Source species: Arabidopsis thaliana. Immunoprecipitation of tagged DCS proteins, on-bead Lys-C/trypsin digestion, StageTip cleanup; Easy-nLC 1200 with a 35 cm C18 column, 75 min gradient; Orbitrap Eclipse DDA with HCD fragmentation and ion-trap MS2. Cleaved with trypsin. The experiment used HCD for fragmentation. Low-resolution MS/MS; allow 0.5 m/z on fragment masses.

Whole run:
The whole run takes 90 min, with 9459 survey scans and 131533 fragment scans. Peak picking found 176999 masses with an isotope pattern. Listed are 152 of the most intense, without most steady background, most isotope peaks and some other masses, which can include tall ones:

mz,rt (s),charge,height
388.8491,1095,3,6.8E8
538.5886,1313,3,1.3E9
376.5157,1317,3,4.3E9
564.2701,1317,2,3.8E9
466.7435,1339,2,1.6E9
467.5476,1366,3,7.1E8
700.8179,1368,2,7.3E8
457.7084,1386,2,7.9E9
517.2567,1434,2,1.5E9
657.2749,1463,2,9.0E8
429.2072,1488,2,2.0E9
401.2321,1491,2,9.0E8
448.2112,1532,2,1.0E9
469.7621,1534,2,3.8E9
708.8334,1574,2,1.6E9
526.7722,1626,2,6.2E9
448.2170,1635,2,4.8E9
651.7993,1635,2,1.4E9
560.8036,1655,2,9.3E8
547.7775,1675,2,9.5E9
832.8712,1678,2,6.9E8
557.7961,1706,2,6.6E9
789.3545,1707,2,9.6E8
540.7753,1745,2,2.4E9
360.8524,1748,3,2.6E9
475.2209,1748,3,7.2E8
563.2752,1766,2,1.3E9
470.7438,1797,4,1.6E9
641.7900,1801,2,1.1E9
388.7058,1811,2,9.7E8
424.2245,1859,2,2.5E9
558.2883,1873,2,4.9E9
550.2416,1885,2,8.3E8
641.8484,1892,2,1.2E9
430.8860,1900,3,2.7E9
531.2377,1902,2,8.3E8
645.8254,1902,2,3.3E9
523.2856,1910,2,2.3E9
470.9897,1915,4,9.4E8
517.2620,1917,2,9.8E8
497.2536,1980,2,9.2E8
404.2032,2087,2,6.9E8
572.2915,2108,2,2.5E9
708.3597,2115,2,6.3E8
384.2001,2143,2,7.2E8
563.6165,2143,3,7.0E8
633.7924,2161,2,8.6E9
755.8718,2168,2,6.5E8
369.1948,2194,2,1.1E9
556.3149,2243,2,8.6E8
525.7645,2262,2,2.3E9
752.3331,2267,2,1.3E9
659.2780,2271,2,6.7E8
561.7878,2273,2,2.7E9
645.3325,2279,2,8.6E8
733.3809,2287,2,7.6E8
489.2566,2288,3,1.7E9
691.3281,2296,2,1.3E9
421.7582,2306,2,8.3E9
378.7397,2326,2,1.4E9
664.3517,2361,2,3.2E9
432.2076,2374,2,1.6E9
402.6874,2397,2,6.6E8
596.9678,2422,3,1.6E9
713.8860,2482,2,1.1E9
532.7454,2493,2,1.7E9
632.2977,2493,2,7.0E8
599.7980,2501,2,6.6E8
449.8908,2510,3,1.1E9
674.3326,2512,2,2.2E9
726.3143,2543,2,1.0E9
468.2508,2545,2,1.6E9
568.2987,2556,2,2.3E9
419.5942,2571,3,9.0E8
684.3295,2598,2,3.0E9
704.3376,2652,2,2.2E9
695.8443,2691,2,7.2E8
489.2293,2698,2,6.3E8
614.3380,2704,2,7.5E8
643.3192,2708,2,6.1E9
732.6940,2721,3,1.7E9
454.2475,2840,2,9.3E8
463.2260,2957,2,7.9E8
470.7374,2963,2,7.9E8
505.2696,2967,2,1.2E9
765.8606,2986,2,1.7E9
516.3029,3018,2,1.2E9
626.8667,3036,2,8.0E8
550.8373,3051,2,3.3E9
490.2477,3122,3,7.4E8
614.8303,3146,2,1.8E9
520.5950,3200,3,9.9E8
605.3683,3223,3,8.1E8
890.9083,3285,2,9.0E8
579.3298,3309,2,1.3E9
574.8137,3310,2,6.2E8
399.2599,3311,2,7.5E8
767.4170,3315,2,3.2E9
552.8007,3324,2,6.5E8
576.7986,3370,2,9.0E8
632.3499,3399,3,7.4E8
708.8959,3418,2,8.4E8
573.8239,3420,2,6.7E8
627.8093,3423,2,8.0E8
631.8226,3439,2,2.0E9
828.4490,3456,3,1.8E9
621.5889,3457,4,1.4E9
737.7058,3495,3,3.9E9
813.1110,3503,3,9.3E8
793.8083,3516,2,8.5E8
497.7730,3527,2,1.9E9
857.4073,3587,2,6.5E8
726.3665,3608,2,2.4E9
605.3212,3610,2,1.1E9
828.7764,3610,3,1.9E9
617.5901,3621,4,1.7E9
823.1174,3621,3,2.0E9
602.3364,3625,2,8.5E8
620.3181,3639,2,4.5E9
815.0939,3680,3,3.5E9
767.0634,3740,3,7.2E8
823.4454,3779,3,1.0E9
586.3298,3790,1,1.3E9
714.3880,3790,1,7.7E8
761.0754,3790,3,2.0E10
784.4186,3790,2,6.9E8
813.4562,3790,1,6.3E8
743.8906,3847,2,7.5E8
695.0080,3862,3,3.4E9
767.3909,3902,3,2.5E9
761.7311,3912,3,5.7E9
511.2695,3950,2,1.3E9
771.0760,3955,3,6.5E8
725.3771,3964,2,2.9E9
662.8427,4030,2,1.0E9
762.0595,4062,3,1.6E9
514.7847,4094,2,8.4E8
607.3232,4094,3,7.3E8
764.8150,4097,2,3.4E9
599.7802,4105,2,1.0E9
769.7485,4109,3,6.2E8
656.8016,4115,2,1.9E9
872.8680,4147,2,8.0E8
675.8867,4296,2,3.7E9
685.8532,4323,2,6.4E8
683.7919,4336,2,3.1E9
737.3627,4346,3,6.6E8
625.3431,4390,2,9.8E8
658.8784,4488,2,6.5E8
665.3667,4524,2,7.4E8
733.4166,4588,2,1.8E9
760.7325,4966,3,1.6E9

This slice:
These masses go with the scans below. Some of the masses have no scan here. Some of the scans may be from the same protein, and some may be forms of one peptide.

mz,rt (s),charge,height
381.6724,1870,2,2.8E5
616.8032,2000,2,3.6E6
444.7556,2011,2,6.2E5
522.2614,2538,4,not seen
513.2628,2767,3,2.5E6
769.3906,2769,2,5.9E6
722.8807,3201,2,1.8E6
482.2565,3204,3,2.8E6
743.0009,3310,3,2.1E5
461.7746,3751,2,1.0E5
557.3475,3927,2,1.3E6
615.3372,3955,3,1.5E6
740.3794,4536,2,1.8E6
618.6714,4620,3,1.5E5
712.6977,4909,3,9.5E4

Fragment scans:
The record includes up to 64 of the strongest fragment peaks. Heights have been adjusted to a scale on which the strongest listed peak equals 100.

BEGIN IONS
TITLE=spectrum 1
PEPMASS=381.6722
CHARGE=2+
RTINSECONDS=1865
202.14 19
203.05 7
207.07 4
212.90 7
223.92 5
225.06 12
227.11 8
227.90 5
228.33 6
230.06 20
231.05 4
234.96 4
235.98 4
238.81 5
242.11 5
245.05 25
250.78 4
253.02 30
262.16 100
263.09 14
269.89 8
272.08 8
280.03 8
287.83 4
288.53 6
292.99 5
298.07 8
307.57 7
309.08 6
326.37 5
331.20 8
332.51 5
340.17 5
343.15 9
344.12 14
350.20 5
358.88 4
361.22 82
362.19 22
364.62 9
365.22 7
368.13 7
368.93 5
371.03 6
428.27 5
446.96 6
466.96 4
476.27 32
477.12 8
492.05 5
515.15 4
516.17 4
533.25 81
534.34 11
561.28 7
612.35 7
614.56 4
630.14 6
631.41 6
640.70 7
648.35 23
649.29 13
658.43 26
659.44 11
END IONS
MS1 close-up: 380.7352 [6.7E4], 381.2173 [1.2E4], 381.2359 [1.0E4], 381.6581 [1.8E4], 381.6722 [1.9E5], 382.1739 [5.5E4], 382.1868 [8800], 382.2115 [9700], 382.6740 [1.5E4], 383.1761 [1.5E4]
Shortlist:
* NDGDVSR: near certain, 99%
Peak annotations:
262.16 y2
361.22 y3
476.27 y4
533.25 y5
648.35 y6
230.06 b2
202.14 a2
362.19 y3 13C
477.12 y4 13C
534.34 y5 13C

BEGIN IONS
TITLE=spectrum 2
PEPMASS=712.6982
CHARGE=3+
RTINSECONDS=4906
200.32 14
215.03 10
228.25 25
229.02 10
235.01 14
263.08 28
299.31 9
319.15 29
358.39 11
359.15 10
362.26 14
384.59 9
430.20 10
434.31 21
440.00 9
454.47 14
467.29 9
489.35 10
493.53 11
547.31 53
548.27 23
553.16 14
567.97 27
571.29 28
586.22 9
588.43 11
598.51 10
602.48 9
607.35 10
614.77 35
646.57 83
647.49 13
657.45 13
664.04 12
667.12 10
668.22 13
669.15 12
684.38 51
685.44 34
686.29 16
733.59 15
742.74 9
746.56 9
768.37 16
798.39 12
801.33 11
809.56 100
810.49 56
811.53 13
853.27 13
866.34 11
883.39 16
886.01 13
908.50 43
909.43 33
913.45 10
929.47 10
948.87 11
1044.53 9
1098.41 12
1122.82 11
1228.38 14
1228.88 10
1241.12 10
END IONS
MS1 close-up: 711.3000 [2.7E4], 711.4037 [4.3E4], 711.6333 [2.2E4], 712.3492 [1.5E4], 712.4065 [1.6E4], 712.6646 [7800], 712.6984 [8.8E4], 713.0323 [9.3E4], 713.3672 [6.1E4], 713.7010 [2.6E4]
Shortlist:
* NIAESAVTIDDVVYVIDSGR: near certain, 99%
Peak annotations:
319.15 y3
434.31 y4
547.31 y5
646.57 y6
809.56 y7
908.50 y8
1122.82 y10
228.25 b2
299.31 b3
586.22 b6
1228.88 b12
614.77 b12++
768.37 b8-H2O
200.32 a2
657.45 a7
548.27 y5 13C
647.49 y6 13C
810.49 y7 13C

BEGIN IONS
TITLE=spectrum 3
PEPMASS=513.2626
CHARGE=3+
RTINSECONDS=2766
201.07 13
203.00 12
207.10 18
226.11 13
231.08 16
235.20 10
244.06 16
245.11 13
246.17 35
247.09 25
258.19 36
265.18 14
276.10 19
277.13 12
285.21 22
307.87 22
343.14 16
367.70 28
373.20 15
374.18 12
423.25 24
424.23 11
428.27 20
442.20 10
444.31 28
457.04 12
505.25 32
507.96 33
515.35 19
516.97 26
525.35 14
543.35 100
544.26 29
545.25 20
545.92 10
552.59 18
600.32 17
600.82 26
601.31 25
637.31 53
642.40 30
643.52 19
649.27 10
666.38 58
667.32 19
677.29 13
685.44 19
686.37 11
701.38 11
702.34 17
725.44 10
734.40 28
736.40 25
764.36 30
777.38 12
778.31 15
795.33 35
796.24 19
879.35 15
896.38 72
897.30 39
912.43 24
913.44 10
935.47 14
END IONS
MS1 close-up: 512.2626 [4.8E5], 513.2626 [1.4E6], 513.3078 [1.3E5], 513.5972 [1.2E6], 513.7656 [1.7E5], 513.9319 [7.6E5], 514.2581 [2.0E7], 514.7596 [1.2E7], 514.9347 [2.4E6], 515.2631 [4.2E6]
Shortlist:
* SLKDVVTENEFEK: near certain, 99%
Peak annotations:
276.10 y2
423.25 y3
666.38 y5
795.33 y6
896.38 y7
201.07 b2
444.31 b4
543.35 b5
642.40 b6
258.19 y2-H2O
649.27 y5-NH3
525.35 b5-H2O
515.35 a5
544.26 b5 13C
667.32 y5 13C
796.24 y6 13C
897.30 y7 13C

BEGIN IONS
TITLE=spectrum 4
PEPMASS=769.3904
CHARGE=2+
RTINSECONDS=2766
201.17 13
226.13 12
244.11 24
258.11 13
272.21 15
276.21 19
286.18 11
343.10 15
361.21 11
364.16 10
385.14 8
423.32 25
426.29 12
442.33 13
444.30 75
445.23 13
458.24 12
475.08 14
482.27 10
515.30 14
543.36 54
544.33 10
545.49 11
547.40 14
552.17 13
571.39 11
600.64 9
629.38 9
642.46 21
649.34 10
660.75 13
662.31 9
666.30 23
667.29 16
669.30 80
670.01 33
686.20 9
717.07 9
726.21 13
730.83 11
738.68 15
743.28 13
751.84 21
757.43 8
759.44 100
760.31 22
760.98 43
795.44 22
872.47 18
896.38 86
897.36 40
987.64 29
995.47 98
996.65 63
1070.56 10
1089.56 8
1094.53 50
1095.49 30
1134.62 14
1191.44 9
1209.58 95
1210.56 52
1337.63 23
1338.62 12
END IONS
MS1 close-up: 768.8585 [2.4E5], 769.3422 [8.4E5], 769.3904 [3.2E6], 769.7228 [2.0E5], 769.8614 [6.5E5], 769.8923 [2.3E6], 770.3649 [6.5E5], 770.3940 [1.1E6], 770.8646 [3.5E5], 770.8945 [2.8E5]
Same neutral mass as scan 3, at another charge and at about the same time. The peaks in common include that scan's b4, b5, b6, y2, y3, y5, y6 and y7.
Shortlist:
* SLKDVVTENEFEK: near certain, 99%
Peak annotations:
276.21 y2
423.32 y3
552.17 y4
666.30 y5
795.44 y6
896.38 y7
995.47 y8
1094.53 y9
1209.58 y10
1337.63 y11
669.30 y11++
201.17 b2
444.30 b4
543.36 b5
642.46 b6
872.47 b8
258.11 y2-H2O
649.34 y5-NH3
426.29 b4-H2O
515.30 a5
445.23 b4 13C
544.33 b5 13C
897.36 y7 13C
996.65 y8 13C
1095.49 y9 13C
1210.56 y10 13C
1338.62 y11 13C

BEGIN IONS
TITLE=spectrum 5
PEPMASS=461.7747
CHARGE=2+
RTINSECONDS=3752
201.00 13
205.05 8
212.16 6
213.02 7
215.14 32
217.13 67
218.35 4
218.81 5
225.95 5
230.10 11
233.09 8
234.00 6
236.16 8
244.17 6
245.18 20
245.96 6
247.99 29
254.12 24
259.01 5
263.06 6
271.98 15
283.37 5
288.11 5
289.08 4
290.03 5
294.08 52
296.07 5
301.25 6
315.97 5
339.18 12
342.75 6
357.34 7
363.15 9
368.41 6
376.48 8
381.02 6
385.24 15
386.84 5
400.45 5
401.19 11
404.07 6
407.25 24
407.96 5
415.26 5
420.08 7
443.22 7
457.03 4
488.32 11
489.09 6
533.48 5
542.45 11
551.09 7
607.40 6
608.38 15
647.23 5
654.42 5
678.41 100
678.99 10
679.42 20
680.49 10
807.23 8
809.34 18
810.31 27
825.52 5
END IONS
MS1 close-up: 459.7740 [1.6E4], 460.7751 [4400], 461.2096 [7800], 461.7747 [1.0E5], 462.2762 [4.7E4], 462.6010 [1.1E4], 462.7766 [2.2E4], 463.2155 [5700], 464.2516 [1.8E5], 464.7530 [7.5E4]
Shortlist:
* LMASILFK: very likely, 95%
Peak annotations:
294.08 y2
407.25 y3
607.40 y5
678.41 y6
809.34 y7
245.18 b2
385.24 b4-H2O
217.13 a2
288.11 a3
488.32 a5

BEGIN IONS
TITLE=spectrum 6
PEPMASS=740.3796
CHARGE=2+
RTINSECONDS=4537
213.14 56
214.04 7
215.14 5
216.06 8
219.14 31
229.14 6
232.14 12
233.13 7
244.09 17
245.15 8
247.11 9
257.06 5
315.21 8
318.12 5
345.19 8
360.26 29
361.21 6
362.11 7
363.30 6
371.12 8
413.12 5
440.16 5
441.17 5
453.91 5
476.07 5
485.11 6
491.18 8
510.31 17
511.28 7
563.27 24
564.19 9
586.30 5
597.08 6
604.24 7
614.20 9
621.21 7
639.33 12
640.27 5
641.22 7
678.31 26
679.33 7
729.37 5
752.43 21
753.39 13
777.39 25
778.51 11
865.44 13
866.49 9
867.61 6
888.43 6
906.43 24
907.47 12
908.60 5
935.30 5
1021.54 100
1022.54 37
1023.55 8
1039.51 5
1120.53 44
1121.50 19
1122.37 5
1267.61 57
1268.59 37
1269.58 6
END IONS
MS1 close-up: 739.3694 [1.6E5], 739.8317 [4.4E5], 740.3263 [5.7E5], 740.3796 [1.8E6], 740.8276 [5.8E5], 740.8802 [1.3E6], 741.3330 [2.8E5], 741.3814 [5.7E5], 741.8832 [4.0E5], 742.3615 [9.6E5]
Shortlist:
* VIFVDEVDSMLGR: near certain, 99%
Peak annotations:
232.14 y2
345.19 y3
563.27 y5
678.31 y6
777.39 y7
906.43 y8
453.91 y8++
1021.54 y9
1120.53 y10
1267.61 y11
213.14 b2
360.26 b3
888.43 y8-H2O
361.21 b3 13C
564.19 y5 13C
679.33 y6 13C
778.51 y7 13C
907.47 y8 13C
1022.54 y9 13C
1121.50 y10 13C
1268.59 y11 13C

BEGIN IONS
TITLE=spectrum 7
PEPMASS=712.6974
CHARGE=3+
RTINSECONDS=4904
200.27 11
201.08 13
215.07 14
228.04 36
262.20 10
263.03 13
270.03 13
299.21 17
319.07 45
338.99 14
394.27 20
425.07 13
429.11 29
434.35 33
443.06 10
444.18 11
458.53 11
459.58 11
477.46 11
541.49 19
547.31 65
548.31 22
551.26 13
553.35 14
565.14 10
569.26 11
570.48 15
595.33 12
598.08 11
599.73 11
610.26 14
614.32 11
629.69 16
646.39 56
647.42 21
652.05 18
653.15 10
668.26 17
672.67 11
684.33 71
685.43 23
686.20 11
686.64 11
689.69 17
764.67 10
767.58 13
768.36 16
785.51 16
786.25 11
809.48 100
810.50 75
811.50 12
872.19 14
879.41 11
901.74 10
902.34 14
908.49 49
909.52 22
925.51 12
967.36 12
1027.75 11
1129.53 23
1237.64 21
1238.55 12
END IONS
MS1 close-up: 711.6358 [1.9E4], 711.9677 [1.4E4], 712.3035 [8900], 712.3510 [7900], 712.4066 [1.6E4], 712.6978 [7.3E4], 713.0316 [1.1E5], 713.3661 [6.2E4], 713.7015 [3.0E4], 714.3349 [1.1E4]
The same precursor as scan 2 and at about the same time. The peaks in common include scan 2's b2, b3, y3, y4, y5, y6, y7 and y8.
Shortlist:
* NIAESAVTIDDVVYVIDSGR: near certain, 99%
Peak annotations:
319.07 y3
434.35 y4
547.31 y5
646.39 y6
809.48 y7
908.49 y8
1237.64 y11
228.04 b2
299.21 b3
1129.53 b11
569.26 b6-NH3
548.31 y5 13C
647.42 y6 13C
1238.55 y11 13C

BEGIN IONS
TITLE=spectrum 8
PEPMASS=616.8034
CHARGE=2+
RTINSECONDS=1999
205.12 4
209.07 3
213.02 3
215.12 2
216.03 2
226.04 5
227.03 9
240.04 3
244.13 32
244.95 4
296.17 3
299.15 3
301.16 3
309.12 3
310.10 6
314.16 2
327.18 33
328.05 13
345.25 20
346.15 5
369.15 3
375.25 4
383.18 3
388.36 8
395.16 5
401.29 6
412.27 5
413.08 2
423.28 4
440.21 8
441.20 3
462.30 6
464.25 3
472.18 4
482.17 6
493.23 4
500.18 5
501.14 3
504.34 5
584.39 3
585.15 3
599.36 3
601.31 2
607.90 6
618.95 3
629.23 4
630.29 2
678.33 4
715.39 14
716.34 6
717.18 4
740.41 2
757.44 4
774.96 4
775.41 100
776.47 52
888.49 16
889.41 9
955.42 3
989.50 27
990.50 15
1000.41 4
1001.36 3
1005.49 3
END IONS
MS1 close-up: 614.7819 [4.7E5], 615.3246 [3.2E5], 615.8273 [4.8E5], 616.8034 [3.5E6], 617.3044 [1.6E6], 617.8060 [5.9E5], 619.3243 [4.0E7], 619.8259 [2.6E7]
Shortlist:
* DQTLPSESVEK: near certain, 99%
Peak annotations:
375.25 y3
462.30 y4
678.33 y6
775.41 y7
888.49 y8
989.50 y9
244.13 b2
345.25 b3
757.44 y7-H2O
226.04 b2-H2O
227.03 b2-NH3
327.18 b3-H2O
440.21 b4-H2O
216.03 a2
776.47 y7 13C
889.41 y8 13C
990.50 y9 13C

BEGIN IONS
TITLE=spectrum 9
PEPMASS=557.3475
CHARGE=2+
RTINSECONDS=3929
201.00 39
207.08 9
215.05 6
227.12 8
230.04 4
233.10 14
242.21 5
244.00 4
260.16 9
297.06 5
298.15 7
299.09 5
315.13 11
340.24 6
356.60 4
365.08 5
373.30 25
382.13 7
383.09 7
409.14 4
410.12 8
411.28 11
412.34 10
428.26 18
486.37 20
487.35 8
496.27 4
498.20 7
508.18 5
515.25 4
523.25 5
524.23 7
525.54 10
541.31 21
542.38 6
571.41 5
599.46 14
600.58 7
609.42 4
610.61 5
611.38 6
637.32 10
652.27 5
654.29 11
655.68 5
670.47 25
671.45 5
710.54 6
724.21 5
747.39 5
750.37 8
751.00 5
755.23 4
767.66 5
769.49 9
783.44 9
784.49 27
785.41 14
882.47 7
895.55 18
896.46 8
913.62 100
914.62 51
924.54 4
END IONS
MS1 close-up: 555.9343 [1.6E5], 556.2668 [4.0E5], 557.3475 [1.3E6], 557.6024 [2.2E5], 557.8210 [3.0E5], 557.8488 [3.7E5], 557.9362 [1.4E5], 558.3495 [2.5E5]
Shortlist:
* SIENALIILK: near certain, 99%
Peak annotations:
260.16 y2
373.30 y3
486.37 y4
599.46 y5
670.47 y6
784.49 y7
913.62 y8
201.00 b2
515.25 b5
242.21 y2-H2O
895.55 y8-H2O
498.20 b5-NH3
611.38 b6-NH3
600.58 y5 13C
671.45 y6 13C
785.41 y7 13C
914.62 y8 13C

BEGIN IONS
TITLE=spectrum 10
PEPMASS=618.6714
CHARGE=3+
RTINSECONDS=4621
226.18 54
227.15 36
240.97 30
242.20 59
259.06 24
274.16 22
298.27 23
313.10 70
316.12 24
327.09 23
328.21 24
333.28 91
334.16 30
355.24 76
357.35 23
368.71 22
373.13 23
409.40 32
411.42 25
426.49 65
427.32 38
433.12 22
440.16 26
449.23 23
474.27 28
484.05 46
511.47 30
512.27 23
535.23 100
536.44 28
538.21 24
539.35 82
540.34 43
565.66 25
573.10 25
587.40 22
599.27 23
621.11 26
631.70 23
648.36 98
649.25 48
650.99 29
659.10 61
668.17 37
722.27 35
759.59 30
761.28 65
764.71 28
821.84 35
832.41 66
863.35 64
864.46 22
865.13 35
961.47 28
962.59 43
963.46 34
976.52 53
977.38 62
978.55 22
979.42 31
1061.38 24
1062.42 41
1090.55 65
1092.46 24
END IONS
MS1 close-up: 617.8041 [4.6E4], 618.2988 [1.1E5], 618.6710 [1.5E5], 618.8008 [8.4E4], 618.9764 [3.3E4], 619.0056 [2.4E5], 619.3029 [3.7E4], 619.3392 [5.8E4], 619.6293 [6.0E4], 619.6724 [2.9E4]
Shortlist:
* IAIQLPQEEALLSDWK: near certain, 99%
Peak annotations:
333.28 y2
535.23 y4
648.36 y5
832.41 y7
961.47 y8
1090.55 y9
298.27 b3
539.35 b5
316.12 y2-NH3
761.28 y6 or b14++
649.25 y5 13C

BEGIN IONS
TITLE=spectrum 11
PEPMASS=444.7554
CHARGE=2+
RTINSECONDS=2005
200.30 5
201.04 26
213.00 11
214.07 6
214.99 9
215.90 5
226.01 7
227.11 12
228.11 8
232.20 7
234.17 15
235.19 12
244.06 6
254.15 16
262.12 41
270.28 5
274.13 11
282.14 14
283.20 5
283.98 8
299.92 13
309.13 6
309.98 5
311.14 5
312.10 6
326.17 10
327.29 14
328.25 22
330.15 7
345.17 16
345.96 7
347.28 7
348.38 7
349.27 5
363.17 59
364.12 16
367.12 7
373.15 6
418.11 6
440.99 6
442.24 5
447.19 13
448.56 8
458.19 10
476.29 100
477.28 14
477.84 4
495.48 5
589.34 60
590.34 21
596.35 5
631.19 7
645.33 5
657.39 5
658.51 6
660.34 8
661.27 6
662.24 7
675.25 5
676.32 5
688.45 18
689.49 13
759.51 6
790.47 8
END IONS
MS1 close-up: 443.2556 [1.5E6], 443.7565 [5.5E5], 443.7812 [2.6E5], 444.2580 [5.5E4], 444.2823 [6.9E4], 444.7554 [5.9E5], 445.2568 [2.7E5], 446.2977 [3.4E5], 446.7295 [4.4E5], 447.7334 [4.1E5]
Shortlist:
* LSVLEAEK: long shot, 35%
* EAVIITDK: long shot, 25%
Another sequence also explains some of the peaks.
Peak annotations, taking the likeliest candidate:
347.28 y3
476.29 y4
589.34 y5
688.45 y6
201.04 b2
330.15 y3-NH3
282.14 b3-H2O
477.28 y4 13C
590.34 y5 13C

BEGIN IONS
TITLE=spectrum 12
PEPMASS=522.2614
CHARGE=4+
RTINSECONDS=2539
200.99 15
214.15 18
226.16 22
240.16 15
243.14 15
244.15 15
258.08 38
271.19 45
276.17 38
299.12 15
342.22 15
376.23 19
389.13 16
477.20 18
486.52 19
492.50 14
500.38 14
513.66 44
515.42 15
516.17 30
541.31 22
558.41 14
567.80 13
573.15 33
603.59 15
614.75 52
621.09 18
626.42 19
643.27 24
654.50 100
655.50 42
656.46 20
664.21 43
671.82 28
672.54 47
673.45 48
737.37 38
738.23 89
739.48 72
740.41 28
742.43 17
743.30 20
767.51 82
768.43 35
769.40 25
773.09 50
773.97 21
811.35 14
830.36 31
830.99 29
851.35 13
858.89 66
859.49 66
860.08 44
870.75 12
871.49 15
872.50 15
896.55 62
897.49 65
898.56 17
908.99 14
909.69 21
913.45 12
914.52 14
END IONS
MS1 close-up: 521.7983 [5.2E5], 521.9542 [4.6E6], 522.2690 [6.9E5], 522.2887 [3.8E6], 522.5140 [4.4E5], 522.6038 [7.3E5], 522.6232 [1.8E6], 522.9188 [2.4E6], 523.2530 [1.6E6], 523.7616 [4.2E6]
Shortlist:
* VGNVGDAMDIDKEVGRPGEK: near certain, 99%
Peak annotations:
276.17 y2
643.27 y6
742.43 y7
871.49 y8
500.38 y9++
614.75 y11++
671.82 y12++
737.37 y13++
773.09 y14++
830.36 y15++
858.89 y16++
573.15 y16+++
271.19 b3
626.42 y6-NH3
243.14 a3

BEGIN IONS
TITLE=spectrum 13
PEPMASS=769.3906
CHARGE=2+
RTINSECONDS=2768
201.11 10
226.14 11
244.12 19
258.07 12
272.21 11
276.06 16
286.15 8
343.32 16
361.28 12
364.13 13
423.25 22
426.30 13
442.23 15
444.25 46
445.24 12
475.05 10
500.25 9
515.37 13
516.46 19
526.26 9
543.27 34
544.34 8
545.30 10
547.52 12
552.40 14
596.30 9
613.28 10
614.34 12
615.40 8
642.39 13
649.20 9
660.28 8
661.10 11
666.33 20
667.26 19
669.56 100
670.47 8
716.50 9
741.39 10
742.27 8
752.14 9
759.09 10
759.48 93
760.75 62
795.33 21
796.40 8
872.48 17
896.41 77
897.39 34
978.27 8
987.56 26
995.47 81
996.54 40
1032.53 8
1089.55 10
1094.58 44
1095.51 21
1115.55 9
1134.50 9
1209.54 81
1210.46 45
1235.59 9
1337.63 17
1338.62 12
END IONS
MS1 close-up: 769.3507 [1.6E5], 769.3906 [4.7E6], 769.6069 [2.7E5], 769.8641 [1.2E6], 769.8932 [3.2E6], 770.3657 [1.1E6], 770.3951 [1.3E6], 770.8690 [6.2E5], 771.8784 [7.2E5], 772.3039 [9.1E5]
The same precursor as scan 4 and at about the same time. The peaks in common include that scan's y5, y6, y7, y8, y9, y10, y11 and y11++.
Shortlist:
* SLKDVVTENEFEK: near certain, 99%
Peak annotations:
276.06 y2
423.25 y3
552.40 y4
666.33 y5
795.33 y6
896.41 y7
995.47 y8
1094.58 y9
1209.54 y10
1337.63 y11
669.56 y11++
201.11 b2
444.25 b4
543.27 b5
642.39 b6
872.48 b8
1115.55 b10
426.30 b4-H2O
526.26 b5-NH3
515.37 a5
760.75 precursor-H2O++
445.24 b4 13C
544.34 b5 13C
796.40 y6 13C
897.39 y7 13C
996.54 y8 13C
1095.51 y9 13C
1210.46 y10 13C
1338.62 y11 13C

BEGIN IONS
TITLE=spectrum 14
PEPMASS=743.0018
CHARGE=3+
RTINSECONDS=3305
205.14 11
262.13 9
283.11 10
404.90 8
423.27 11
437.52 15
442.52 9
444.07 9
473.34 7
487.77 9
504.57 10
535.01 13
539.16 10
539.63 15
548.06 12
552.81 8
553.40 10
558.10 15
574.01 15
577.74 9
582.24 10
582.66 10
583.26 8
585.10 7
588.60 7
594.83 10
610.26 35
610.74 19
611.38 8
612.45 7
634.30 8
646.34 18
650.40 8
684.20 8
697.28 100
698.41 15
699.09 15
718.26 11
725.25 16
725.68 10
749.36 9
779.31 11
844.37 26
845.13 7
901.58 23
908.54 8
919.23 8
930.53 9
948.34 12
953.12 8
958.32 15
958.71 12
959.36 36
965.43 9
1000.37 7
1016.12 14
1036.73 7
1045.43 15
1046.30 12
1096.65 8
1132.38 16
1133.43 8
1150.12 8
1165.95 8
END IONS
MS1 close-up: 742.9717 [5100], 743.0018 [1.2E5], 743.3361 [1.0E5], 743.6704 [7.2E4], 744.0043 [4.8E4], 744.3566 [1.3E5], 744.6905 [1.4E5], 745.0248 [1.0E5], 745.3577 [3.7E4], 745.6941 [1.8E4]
Shortlist: none found

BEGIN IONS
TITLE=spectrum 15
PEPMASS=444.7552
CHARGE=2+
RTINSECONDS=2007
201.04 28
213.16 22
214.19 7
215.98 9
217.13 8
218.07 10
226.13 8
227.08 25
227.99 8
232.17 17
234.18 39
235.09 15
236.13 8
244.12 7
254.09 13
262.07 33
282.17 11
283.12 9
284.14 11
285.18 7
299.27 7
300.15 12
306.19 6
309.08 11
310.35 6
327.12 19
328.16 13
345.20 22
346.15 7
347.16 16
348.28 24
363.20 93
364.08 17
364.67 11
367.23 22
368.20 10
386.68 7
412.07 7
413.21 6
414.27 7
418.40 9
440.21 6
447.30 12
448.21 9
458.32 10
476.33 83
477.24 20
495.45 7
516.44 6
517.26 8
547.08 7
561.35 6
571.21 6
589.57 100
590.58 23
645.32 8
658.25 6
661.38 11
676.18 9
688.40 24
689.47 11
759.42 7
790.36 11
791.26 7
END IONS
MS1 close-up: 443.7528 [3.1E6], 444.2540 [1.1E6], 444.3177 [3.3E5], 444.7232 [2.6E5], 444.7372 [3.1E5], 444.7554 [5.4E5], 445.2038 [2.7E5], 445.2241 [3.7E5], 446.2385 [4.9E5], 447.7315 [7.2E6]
Shortlist:
* EAVIITDK: very likely, 90%
* LSVLEAEK: long shot, 10%
Another sequence also explains some of the peaks.
Peak annotations, taking the likeliest candidate:
262.07 y2
363.20 y3
476.33 y4
589.57 y5
688.40 y6
759.42 y7
201.04 b2
300.15 b3
413.21 b4
244.12 y2-H2O
282.17 b3-H2O
345.20 y3-H2O or y6++
364.08 y3 13C
477.24 y4 13C
590.58 y5 13C
689.47 y6 13C

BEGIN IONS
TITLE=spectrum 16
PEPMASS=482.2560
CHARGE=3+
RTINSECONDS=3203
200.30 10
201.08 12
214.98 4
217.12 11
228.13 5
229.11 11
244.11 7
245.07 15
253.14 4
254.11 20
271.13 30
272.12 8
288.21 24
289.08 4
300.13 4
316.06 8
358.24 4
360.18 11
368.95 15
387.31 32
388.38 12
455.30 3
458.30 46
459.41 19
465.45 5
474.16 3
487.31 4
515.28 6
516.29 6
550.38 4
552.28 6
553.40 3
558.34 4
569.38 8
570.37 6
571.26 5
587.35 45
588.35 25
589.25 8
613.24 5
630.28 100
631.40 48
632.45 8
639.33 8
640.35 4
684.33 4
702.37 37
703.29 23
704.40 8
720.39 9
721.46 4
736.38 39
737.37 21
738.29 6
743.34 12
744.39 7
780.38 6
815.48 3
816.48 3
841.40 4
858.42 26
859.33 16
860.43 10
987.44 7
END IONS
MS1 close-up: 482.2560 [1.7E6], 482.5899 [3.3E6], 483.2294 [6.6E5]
Shortlist:
* NRPFDLDEAVIR: near certain, 99%
Peak annotations:
288.21 y2
387.31 y3
458.30 y4
587.35 y5
702.37 y6
815.48 y7
271.13 b2
515.28 b4
630.28 b5
743.34 b6
858.42 b7
987.44 b8
569.38 y5-H2O
684.33 y6-H2O
253.14 b2-H2O
254.11 b2-NH3
613.24 b5-NH3
841.40 b7-NH3
487.31 a4
388.38 y3 13C
459.41 y4 13C
631.40 b5 13C
744.39 b6 13C
859.33 b7 13C

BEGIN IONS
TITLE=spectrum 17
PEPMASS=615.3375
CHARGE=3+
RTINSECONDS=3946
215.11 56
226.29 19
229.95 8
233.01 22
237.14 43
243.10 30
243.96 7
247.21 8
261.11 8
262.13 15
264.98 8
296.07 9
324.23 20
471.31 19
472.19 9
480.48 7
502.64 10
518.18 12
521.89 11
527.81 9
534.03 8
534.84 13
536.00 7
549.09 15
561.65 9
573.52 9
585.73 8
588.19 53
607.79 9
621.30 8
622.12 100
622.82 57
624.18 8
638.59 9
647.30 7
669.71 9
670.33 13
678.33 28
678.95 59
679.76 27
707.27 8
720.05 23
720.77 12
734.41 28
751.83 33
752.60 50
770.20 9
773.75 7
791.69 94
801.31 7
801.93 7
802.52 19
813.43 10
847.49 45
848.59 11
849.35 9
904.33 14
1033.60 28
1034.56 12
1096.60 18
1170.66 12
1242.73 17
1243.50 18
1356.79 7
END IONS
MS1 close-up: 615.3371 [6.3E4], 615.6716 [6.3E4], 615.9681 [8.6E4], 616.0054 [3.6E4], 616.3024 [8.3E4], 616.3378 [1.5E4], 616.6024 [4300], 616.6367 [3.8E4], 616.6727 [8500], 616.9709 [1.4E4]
Shortlist:
* ELVM[Oxidation]LPLQRPELFDK: near certain, 99%
Peak annotations:
262.13 y2
904.33 y7
573.52 y9++
1242.73 y10
622.12 y10++
678.33 y11++
751.83 y12++
801.93 y13++
534.84 y13+++
243.10 b2
1096.60 b9
549.09 b9++
791.69 b13++
324.23 b3-H2O
215.11 a2

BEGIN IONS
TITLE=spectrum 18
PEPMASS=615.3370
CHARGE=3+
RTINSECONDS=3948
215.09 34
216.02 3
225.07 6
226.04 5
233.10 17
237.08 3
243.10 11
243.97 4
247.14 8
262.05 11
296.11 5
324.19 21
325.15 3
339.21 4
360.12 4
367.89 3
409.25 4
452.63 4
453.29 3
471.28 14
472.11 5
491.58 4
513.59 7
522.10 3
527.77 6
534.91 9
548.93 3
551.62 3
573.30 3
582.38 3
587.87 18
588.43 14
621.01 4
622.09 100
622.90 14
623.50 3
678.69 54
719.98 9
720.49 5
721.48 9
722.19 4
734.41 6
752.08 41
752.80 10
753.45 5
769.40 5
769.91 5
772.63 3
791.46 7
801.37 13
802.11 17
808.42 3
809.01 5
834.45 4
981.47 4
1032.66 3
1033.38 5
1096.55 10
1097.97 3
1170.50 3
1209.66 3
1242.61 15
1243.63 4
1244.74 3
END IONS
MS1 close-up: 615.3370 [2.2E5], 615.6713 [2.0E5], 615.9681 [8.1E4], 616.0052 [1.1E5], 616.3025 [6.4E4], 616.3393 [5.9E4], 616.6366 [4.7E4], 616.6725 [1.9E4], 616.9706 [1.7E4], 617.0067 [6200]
Same precursor as scan 17 and at about the same time. The peaks in common include that scan's b9++, y2, y9++, y10, y10++, y11++, y12++ and y13+++.
Shortlist:
* ELVM[Oxidation]LPLQRPELFDK: near certain, 99%
Peak annotations:
262.05 y2
409.25 y3
522.10 y4
1032.66 y8
573.30 y9++
1242.61 y10
622.09 y10++
678.69 y11++
752.08 y12++
801.37 y13++
534.91 y13+++
243.10 b2
1096.55 b9
548.93 b9++
225.07 b2-H2O
324.19 b3-H2O
588.43 b10-H2O++
215.09 a2
1243.63 y10 13C

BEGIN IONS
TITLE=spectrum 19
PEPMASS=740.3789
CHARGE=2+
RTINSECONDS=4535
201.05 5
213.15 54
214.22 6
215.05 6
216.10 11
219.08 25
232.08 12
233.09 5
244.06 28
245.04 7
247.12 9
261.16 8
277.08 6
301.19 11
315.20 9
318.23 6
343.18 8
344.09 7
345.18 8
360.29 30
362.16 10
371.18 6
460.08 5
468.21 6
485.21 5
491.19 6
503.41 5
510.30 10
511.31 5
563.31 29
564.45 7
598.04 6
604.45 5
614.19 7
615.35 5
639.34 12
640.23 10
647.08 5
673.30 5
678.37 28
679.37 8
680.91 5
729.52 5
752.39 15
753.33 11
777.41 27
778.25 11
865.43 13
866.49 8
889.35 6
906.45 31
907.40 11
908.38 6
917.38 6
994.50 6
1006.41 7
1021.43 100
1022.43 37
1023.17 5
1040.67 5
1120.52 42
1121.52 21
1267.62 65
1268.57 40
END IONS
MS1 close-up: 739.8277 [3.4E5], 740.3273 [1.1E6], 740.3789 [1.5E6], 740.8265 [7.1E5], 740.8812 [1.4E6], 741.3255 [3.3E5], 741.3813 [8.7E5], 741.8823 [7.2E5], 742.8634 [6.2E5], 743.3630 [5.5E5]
The same precursor as scan 6 and at about the same time. Shared peaks include scan 6's y3, y5, y6, y7, y8, y9, y10 and y11.
Shortlist:
* VIFVDEVDSMLGR: near certain, 99%
Peak annotations:
232.08 y2
345.18 y3
563.31 y5
678.37 y6
777.41 y7
906.45 y8
1021.43 y9
1120.52 y10
1267.62 y11
213.15 b2
360.29 b3
917.38 b8
343.18 b3-NH3
564.45 y5 13C
679.37 y6 13C
778.25 y7 13C
907.40 y8 13C
1022.43 y9 13C
1121.52 y10 13C
1268.57 y11 13C

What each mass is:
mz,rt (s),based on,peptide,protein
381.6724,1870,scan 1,NDGDVSR,VHA-E1
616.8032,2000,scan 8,DQTLPSESVEK,AAA+ ATPase domain-containing protein (A0A178UYB6)
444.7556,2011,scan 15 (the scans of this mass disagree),EAVIITDK,F3F9.20 (Q9M9E6)
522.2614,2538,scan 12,VGNVGDAMDIDKEVGRPGEK,NIH
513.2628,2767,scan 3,SLKDVVTENEFEK,AAA+ ATPase domain-containing protein (A0A178UYB6)
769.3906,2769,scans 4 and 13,SLKDVVTENEFEK,AAA+ ATPase domain-containing protein (A0A178UYB6)
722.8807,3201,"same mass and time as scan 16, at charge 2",NRPFDLDEAVIR,AAA+ ATPase domain-containing protein (A0A178UYB6)
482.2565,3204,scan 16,NRPFDLDEAVIR,AAA+ ATPase domain-containing protein (A0A178UYB6)
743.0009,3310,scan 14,unassigned,-
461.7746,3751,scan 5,LMASILFK,NIH (or a close relative)
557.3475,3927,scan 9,SIENALIILK,NIH
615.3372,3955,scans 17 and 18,ELVM[Oxidation]LPLQRPELFDK,AAA+ ATPase domain-containing protein (A0A178UYB6)
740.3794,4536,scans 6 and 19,VIFVDEVDSMLGR,AAA+ ATPase domain-containing protein (A0A178UYB6)
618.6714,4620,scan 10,IAIQLPQEEALLSDWK,AAA+ ATPase domain-containing protein (A0A178UYB6)
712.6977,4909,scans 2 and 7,NIAESAVTIDDVVYVIDSGR,NIH (or a close relative)

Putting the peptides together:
- Scans 2, 5, 7, 9 and 12: 4 peptides of DExH-box ATP-dependent RNA helicase DExH2 (NIH, F4IDQ6). These scans cover residues 640-659, 755-764, 1028-1047 and 1083-1090 of its 1576 residues. 2 of the peptides could also come from a close relative.
- Scans 3, 4, 6, 8, 10, 13, 16, 17, 18 and 19: 6 peptides of AAA+ ATPase domain-containing protein (At4g02480, A0A178UYB6). These scans cover residues 819-834, 874-884, 934-946, 977-991, 1060-1072 and 1111-1122 of its 1265 residues.